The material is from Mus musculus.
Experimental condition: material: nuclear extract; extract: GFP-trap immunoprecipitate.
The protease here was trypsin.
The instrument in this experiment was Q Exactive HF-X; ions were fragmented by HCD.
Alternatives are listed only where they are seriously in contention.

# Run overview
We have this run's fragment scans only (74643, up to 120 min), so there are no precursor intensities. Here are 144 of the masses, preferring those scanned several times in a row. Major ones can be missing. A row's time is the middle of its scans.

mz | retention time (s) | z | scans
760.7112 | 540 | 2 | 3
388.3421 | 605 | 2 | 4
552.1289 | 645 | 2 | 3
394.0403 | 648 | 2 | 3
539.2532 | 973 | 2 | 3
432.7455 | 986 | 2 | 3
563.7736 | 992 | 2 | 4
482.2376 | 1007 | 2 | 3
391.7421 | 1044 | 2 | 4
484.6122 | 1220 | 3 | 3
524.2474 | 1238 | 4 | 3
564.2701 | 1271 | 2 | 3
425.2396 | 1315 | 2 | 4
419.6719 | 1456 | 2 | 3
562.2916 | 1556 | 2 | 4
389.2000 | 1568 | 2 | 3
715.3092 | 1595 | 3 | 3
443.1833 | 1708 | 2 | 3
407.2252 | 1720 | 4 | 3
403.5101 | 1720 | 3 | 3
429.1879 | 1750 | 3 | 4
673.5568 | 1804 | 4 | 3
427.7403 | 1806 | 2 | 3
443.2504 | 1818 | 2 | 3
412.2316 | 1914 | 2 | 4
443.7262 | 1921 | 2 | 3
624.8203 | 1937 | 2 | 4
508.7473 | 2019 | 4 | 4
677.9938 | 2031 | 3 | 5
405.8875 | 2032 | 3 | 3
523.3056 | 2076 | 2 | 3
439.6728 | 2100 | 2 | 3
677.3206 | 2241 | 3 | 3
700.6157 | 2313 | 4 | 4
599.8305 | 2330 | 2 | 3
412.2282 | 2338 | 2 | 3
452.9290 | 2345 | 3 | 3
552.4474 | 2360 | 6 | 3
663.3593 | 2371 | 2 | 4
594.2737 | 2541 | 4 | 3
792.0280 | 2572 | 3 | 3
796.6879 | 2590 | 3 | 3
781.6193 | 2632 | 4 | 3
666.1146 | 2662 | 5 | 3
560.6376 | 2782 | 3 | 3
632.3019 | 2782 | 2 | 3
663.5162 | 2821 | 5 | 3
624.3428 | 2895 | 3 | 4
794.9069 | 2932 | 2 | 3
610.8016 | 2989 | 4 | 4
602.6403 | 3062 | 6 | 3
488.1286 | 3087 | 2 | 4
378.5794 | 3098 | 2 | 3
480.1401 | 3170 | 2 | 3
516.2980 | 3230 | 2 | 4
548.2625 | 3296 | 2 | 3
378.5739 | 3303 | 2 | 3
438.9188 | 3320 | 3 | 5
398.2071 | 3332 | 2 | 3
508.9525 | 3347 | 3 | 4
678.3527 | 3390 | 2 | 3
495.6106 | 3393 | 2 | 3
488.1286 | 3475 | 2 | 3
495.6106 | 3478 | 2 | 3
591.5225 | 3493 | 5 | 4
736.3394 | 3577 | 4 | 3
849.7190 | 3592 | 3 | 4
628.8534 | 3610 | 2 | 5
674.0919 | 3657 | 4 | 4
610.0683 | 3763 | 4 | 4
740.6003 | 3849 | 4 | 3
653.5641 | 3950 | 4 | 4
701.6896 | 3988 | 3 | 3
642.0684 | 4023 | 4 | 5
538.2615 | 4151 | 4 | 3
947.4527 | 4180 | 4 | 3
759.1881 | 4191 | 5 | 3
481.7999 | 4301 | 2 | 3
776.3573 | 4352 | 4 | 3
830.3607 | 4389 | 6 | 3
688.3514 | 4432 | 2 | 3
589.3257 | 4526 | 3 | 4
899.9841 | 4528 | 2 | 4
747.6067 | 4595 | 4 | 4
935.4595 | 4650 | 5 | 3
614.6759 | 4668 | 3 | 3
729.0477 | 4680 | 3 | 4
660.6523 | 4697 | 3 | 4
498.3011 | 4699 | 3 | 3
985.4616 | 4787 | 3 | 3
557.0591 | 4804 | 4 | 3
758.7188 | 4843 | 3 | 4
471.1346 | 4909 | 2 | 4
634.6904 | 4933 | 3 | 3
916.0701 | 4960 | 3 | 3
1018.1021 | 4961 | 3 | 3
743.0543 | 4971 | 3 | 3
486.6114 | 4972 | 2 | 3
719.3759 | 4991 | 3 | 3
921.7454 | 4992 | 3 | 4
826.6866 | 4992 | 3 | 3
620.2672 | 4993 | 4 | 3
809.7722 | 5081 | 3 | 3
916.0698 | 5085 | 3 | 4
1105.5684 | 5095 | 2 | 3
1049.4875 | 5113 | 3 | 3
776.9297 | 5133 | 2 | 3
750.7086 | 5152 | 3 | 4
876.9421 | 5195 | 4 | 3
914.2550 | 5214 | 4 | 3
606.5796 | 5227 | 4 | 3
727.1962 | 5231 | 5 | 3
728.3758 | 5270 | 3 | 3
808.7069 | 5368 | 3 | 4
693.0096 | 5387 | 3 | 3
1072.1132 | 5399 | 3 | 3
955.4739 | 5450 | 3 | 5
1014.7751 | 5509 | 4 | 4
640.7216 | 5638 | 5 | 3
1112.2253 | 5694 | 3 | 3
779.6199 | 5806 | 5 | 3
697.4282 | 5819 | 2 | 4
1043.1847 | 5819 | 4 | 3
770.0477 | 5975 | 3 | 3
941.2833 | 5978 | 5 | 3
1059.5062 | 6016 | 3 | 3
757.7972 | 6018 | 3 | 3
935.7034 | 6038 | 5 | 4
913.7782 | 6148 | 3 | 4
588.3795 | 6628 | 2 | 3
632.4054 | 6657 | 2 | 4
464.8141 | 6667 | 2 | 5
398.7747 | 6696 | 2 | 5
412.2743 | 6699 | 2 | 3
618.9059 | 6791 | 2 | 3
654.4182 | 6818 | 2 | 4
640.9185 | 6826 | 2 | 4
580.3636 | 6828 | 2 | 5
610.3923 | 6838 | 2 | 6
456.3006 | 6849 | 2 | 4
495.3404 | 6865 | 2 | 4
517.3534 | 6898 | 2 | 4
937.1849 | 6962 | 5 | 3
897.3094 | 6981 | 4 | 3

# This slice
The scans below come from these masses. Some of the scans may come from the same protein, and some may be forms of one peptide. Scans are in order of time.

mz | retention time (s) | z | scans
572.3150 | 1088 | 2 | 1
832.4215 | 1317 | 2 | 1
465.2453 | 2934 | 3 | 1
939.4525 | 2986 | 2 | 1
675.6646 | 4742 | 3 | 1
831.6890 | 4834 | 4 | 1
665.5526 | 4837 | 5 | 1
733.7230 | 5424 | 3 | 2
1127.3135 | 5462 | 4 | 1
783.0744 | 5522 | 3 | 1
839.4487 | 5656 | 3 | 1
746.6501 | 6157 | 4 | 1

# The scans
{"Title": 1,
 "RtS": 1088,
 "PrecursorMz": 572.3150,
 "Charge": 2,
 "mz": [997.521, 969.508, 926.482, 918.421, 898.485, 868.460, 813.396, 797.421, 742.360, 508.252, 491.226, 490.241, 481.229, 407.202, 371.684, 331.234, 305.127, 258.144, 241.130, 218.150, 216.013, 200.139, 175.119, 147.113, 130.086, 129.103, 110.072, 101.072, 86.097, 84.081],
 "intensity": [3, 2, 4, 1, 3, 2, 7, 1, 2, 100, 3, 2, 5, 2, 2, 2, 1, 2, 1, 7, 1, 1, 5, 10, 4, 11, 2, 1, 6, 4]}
Putative peptide: RSQANGAGALAK
Reliability: 0.90
Source protein: Poly(A)-specific ribonuclease PARN (Parn, Q8VDG3)
Explained peaks:
y1+ +K	147.113
y2+ +A	218.150
y3+ +L	331.234
b8+	742.360
b8++	371.684
b9+ +A	813.396
b9++	407.202
b10+ +L	926.482
b11+ +A	997.521
y1-H2O+	129.103
y1-NH3+	130.086
y2-H2O+	200.139
y11-H2O+	969.508
a10+	898.485
Imm-K-NH3	84.081
Imm-L/I	86.097
Imm-Q	101.072

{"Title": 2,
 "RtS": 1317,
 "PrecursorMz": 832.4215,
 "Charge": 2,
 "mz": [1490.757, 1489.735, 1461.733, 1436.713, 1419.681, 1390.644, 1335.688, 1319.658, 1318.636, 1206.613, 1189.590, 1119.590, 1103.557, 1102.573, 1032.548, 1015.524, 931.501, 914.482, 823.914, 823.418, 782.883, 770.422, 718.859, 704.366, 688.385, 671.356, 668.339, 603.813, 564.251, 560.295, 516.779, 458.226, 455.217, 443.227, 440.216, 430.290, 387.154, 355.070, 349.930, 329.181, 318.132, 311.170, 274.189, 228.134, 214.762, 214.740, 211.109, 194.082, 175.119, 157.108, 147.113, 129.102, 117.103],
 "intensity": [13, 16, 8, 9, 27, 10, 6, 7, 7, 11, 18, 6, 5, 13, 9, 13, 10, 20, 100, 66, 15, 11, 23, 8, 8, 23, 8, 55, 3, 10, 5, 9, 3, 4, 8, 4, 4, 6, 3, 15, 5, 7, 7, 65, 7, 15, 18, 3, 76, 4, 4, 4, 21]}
Putative peptide: VQTESSTGSVGSNRVR
Reliability: 0.99
Source protein: Protein pelota homolog (Pelo, Q80X73)
Explained peaks:
y1+ +R	175.119
y2+ +V	274.189
y3+ +R	430.290
y6+ +GSN	688.385
y9+ +GSV	931.501
y10+ +T	1032.548
y10++	516.779
y11+ +S	1119.590
y11++	560.295
y12+ +S	1206.613
y12++	603.813
y13+ +E	1335.688
y13++	668.339
y14+ +T	1436.713
y14++	718.859
y15++ +Q	782.883
b2+ +VQ	228.134
b3+ +T	329.181
b4+ +E	458.226
b14+	1390.644
b15+ +V	1489.735
y1-H2O+	157.108
y6-NH3+	671.356
y7-NH3+	770.422
y9-NH3+	914.482
y10-NH3+	1015.524
y11-NH3+	1102.573
y12-NH3+	1189.590
y13-NH3+	1318.636
y14-NH3+	1419.681
b2-NH3+	211.109
b3-H2O+	311.170
b4-H2O+	440.216
a15+	1461.733
prec-H2O++	823.418
prec-NH3++	823.914
int(TES)	318.132

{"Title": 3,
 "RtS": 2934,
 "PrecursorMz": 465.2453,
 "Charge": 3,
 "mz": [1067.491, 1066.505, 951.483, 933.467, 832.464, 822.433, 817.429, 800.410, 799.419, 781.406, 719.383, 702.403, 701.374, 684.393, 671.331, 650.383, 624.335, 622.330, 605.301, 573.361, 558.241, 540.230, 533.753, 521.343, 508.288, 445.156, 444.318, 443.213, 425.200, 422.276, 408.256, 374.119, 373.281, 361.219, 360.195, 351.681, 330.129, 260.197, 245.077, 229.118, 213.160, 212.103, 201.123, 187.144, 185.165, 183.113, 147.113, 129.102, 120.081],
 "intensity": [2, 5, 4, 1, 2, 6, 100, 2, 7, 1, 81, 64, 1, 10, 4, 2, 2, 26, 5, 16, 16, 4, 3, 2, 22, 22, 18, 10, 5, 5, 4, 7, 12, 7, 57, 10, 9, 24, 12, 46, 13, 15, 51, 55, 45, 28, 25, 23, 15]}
Putative peptide: TILDEGDEVKFK
Reliability: 0.90
Source protein: Protein Jade-3 (Jade3, Q6IE82)
Explained peaks:
y1+ +K	147.113
y3+ +KF	422.276
y4+ +V	521.343
y5+ +E	650.383
y7+ +GD	822.433
y8+ +E	951.483
y9+ +D	1066.505
y9++	533.753
y1-H2O+	129.102
y8-H2O+	933.467
a2+	187.144
Imm-F	120.081

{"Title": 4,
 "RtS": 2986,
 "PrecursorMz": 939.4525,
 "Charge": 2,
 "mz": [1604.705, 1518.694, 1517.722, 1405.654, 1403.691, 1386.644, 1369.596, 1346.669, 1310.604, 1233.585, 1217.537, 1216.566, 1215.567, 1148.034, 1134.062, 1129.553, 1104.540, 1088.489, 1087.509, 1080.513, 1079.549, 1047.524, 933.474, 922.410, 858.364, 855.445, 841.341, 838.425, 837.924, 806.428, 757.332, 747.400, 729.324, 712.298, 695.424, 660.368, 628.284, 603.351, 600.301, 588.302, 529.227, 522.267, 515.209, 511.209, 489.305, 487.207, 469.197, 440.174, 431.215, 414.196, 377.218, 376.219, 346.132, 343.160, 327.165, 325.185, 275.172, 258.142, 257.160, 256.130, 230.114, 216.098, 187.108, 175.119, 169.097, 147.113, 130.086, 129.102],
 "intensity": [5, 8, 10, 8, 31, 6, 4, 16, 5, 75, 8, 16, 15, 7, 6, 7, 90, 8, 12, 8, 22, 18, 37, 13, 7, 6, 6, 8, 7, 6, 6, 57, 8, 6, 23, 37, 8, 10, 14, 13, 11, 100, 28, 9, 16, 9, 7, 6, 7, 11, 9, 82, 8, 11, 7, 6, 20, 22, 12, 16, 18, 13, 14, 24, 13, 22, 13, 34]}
Putative peptide: VSSSNGLEGNWSGNITQK
Reliability: 0.99
Source protein: Protein Jade-3 (Jade3, Q6IE82)
Explained peaks:
y1+ +K	147.113
y2+ +Q	275.172
y3+ +T	376.219
y4+ +I	489.305
y5+ +N	603.351
y6+ +G	660.368
y7+ +S	747.400
y8+ +W	933.474
y9+ +N	1047.524
y10+ +G	1104.540
y11+ +E	1233.585
y12+ +L	1346.669
y13+ +G	1403.691
y14+ +N	1517.722
b2+ +VS	187.108
y1-H2O+	129.102
y1-NH3+	130.086
y2-H2O+	257.160
y2-NH3+	258.142
y10-NH3+	1087.509
y11-H2O+	1215.567
y11-NH3+	1216.566
b2-H2O+	169.097
b3-H2O+	256.130
b4-H2O+	343.160
b6-NH3+	515.209
b8-NH3+	757.332
int(TQ)	230.114
int(NGLE)	414.196

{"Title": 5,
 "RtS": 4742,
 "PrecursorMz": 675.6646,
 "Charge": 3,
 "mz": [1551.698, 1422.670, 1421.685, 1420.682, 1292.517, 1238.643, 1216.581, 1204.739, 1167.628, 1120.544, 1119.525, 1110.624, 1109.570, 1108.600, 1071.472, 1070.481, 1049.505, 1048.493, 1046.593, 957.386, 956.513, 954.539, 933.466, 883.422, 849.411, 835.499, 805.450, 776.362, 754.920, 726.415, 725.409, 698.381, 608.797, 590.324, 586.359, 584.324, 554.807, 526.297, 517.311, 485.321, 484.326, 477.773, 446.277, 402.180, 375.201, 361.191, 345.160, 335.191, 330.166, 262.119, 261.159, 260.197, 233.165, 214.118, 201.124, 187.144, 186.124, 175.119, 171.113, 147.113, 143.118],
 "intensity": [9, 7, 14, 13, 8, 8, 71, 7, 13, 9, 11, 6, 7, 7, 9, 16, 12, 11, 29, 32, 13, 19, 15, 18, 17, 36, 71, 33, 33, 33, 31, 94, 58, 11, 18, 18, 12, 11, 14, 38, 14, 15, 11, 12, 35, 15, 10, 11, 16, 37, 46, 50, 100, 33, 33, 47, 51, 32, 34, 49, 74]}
Putative peptide: IFNVMGFPADKDWEDIK
Reliability: 0.99
Source protein: Cyclin-dependent kinase 8 (Cdk8, Q8R3L8)
Explained peaks:
y1+ +K	147.113
y2+ +I	260.197
y7+	933.466
y8+ +D	1048.493
y9+ +A	1119.525
y10+ +P	1216.581
y10++	608.797
y12+ +GF	1420.682
y13+ +M	1551.698
y13++	776.362
b2+ +IF	261.159
b3+ +N	375.201
a2+	233.165
int(NVM)	345.160
int(NVMG)	402.180
y8+ isotope	1049.505
y12+ isotope	1421.685

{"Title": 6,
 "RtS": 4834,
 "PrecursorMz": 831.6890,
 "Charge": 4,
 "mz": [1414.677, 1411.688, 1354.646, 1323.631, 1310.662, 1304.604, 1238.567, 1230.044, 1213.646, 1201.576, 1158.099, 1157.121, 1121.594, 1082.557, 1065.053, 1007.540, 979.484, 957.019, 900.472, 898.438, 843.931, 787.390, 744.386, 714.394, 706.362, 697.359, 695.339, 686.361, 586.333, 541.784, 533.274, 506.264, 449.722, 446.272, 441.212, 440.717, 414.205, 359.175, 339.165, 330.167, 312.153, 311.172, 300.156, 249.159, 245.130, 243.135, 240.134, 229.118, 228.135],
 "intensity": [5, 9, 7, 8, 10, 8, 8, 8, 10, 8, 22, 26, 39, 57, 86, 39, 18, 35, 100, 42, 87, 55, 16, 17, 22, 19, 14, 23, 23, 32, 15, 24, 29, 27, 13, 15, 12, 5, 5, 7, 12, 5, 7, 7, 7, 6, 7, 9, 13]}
Putative peptide: QVERANEALAIDTLLISDELFRHQDVATR
Reliability: 0.90
Source protein: Protein pelota homolog (Pelo, Q80X73)
Explained peaks:
y4+	446.272
y11++	686.361
y13++ +SD	787.390
y14++ +I	843.931
y15++ +L	900.472
y16++ +L	957.019
y17++ +T	1007.540
y18++ +D	1065.053
y19++ +I	1121.594
y20++ +A	1157.121
y21++ +L	1213.646
b2+ +QV	228.135
b7++	414.205
b8+ +A	898.438
b8++	449.722
b9++ +L	506.264
b10+ +A	1082.557
b10++	541.784
b12+ +ID	1310.662
b13++ +T	706.362
b3-H2O+	339.165
b8-H2O++	440.717
b8-NH3++	441.212
b10-NH3++	533.274
b13-H2O++	697.359
int(VE)	229.118
int(EL)	243.135
int(AID)	300.156
int(IDT-H2O)	312.153
int(IDT)	330.167

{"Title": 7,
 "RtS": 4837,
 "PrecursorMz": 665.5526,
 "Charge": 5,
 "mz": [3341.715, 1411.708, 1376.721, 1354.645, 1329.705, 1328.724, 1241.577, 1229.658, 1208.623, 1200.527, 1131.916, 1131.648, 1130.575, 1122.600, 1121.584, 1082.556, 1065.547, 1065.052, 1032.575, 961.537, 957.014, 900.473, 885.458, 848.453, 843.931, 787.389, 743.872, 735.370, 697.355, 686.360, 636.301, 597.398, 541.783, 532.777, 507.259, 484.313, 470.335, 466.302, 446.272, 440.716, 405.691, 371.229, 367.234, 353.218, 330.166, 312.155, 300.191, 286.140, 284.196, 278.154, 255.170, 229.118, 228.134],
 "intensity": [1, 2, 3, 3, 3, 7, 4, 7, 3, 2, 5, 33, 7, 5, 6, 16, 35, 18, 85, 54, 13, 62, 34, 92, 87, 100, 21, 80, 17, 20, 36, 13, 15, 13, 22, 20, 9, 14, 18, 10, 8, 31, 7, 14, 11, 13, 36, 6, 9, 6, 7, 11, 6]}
The same neutral mass as scan 6, at another charge and at about the same time. Shared peaks include scan 6's y4+, y11++, y13++, y14++, y15++, y16++, y18++ and y19++.
Putative peptide: QVERANEALAIDTLLISDELFRHQDVATR
Reliability: 0.90
Source protein: Protein pelota homolog (Pelo, Q80X73)
Explained peaks:
y4+	446.272
y11++	686.360
y12++ +D	743.872
y13++ +S	787.389
y14++ +I	843.931
y15++ +L	900.473
y16++ +L	957.014
y18++ +DT	1065.052
y19++ +I	1121.584
b2+ +QV	228.134
b10+	1082.556
b10++	541.783
b13+ +IDT	1411.708
b7-NH3++	405.691
b8-H2O++	440.716
b10-H2O++	532.777
b13-H2O++	697.355
int(VE)	229.118
int(DVA)	286.140
int(IDT-H2O)	312.155
int(IDT)	330.166
y18++ isotope	1065.547
Likely also present: SLVALLVETQMK, charge 2, m/z 666.38; its peaks: y2+ 278.154, b3+ 300.191, b4+ 371.229, b5+ 484.313, y4+ 507.259, b6+ 597.398, y5+ 636.301, y6+ 735.370, y7+ 848.453, y8+ 961.537, y9+ 1032.575, y10+ 1131.648

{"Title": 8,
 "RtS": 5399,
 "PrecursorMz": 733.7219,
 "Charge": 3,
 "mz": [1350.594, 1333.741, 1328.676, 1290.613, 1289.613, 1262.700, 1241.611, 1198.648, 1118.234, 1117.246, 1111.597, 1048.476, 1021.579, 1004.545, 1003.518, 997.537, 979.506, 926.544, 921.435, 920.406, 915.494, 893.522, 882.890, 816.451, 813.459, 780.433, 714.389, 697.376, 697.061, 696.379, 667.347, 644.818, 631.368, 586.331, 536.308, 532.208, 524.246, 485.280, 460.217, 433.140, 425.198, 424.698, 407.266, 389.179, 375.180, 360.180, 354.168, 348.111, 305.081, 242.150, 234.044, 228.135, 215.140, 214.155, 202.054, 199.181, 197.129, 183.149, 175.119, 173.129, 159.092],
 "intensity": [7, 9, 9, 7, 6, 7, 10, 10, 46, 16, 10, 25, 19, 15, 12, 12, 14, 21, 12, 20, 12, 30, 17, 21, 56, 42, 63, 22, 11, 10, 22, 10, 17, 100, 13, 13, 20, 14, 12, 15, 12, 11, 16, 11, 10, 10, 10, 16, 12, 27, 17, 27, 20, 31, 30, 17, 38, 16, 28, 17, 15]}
Putative peptide: QLEAESHAAQLQILMEFLK
Reliability: 0.99
Source protein: E3 ubiquitin-protein ligase COP1 (Cop1, Q9R1A8)
Explained peaks:
y3+ +FLK	407.266
y4+ +E	536.308
y5+ +M	667.347
y6+ +L	780.433
y7+ +I	893.522
y8+ +Q	1021.579
y10+ +QL	1262.700
y11+ +A	1333.741
y17++	979.506
b2+ +QL	242.150
y8-NH3+	1004.545
b3-NH3+	354.168
b4-NH3+	425.198
b7-H2O++	389.179
b8-H2O++	424.698
b9-NH3+	920.406
b9-H2O++	460.217
b10-NH3+	1048.476
b10-H2O++	524.246
b12-NH3+	1289.613
b12-H2O++	644.818
a2+	214.155
b12-NH3+ isotope	1290.613

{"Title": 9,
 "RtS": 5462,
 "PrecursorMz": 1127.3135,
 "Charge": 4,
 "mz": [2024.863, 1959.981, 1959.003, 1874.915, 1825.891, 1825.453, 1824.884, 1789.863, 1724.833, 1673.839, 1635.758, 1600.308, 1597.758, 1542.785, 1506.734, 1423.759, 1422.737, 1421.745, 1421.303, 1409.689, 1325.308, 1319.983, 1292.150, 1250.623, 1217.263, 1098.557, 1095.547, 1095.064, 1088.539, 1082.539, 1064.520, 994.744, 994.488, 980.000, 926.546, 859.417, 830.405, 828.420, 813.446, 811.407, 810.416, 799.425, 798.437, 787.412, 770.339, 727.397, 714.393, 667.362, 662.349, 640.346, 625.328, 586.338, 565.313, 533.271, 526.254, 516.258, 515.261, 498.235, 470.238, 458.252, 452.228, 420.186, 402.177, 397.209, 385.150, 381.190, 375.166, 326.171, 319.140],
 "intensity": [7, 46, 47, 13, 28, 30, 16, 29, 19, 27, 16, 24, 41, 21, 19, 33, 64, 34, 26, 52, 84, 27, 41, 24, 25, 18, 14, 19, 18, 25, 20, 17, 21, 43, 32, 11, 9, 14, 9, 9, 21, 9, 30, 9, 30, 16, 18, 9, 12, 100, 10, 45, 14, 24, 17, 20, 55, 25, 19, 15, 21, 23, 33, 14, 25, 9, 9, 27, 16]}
Putative peptide: not identified

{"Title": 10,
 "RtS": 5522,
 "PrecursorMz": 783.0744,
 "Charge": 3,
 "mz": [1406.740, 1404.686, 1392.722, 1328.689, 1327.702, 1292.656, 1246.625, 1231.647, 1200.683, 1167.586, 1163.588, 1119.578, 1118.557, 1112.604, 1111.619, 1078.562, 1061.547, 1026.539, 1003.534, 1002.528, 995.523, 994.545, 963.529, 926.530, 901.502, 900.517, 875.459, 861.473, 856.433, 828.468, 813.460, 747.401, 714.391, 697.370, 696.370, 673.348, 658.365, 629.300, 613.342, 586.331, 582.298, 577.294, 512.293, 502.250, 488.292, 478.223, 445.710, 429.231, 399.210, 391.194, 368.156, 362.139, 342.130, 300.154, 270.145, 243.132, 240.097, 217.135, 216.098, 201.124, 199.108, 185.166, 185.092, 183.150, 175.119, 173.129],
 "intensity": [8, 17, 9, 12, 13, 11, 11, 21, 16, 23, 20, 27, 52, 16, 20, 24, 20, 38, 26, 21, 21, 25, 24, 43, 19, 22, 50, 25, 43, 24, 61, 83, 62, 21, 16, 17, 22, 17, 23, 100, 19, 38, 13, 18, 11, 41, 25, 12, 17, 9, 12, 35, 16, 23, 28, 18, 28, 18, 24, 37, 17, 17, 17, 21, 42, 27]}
Putative peptide: SVPSIFAAAVGTQGWQGLVSSER
Reliability: 0.90
Source protein: Angiomotin-like protein 2 (Amotl2, Q8K371)
Explained peaks:
y1+ +R	175.119
y3+ +SE	391.194
y4+ +S	478.223
y5+ +V	577.294
y7+ +GL	747.401
y8+ +Q	875.459
y9+ +W	1061.547
y10+ +G	1118.557
y11+ +Q	1246.625
y13+ +GT	1404.686
y6-NH3+	673.348
y8-H2O++	429.231

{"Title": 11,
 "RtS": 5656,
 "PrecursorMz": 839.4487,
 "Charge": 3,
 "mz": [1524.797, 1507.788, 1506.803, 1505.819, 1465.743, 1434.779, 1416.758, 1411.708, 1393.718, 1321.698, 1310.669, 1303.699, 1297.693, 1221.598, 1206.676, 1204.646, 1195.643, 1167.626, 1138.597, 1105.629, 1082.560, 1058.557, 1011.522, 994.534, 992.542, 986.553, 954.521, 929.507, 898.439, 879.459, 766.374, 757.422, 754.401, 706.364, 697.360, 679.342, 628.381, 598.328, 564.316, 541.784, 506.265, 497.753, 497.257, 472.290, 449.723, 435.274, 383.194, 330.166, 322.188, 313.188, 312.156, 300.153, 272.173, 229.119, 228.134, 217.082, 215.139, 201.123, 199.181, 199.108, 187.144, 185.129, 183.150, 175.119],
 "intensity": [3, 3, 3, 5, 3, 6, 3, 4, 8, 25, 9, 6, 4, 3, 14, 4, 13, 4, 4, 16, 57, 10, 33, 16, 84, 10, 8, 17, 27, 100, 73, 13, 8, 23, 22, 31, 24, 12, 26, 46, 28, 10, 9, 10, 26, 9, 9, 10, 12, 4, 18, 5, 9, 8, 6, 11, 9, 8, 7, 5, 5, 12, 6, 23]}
Relative to scan 7, the neutral mass is about 807.40 Da lighter. Recurring here: that scan's b2+, b10+, b10++ and b13+.
Putative peptide: QVERANEALAIDTLLISDELFR
Reliability: 0.99
Source protein: Protein pelota homolog (Pelo, Q80X73)
Explained peaks:
y1+ +R	175.119
y2+ +F	322.188
y3+ +L	435.274
y4+ +E	564.316
y5+ +D	679.342
y6+ +S	766.374
y7+ +I	879.459
y8+ +L	992.542
y9+ +L	1105.629
y10+ +T	1206.676
y11+ +D	1321.698
y12+ +I	1434.779
y13+ +A	1505.819
b2+ +QV	228.134
b8+	898.439
b8++	449.723
b9+ +L	1011.522
b9++	506.265
b10+ +A	1082.560
b10++	541.784
b11+ +I	1195.643
b11++	598.328
b12+ +D	1310.669
b13+ +T	1411.708
b13++	706.364
b14+ +L	1524.797
y11-H2O+	1303.699
b9-H2O++	497.257
b9-NH3++	497.753
b13-H2O+	1393.718
b13-H2O++	697.360
b14-H2O+	1506.803
b14-NH3+	1507.788
int(AL)	185.129
int(TL-CO)	187.144
int(IS)	201.123
int(TL)	215.139
int(DT)	217.082
int(VE)	229.119
int(IDT-H2O)	312.156
int(IDT)	330.166

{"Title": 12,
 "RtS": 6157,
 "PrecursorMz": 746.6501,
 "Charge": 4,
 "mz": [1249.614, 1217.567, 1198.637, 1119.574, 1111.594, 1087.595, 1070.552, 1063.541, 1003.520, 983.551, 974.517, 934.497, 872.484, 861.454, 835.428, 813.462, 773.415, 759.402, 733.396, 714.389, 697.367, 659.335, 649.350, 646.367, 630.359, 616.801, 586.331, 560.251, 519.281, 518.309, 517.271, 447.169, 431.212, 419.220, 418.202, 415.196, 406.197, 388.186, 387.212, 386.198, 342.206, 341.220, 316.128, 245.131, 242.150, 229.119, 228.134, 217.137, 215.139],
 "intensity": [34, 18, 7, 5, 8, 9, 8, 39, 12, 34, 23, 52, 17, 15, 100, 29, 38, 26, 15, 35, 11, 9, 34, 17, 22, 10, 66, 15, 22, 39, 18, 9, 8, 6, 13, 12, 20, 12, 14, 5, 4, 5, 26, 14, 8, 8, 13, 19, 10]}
Putative peptide: ALINSQELGDEKIQIVTQMLELVENR
Reliability: 0.60
Source protein: Inhibitor of growth protein 2 (Ing2, Q9ESK4), if the peptide is right
Explained peaks:
y3+ +ENR	418.202
y4+ +V	517.271
y5+ +L	630.359
y6+ +E	759.402
y7+ +L	872.484
y8+ +M	1003.520
y12-NH3++	714.389
b13-H2O++	697.367

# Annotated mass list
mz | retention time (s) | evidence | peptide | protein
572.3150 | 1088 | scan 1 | RSQANGAGALAK | Parn
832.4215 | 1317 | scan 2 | VQTESSTGSVGSNRVR | Pelo
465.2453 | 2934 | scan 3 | TILDEGDEVKFK | Jade3
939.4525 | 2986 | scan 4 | VSSSNGLEGNWSGNITQK | Jade3
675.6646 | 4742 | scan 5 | IFNVMGFPADKDWEDIK | Cdk8
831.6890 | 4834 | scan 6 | QVERANEALAIDTLLISDELFRHQDVATR | Pelo
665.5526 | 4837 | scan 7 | QVERANEALAIDTLLISDELFRHQDVATR | Pelo
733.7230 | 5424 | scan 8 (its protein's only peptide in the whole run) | QLEAESHAAQLQILMEFLK | Cop1 (rests on one peptide)
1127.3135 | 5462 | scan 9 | no label | -
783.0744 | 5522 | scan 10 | SVPSIFAAAVGTQGWQGLVSSER | Amotl2
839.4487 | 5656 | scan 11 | QVERANEALAIDTLLISDELFR | Pelo
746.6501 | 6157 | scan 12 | ALINSQELGDEKIQIVTQMLELVENR (uncertain) | Ing2, if the peptide is right

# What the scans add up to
- Scans 2, 6, 7 and 11: 3 peptides of Protein pelota homolog (Pelo, Q80X73). These scans cover residues 47-62 and 298-326 of its 385 residues.
- Scans 3 and 4: 2 peptides of Protein Jade-3 (Jade3, Q6IE82). These scans cover residues 348-359 and 663-680 of its 823 residues.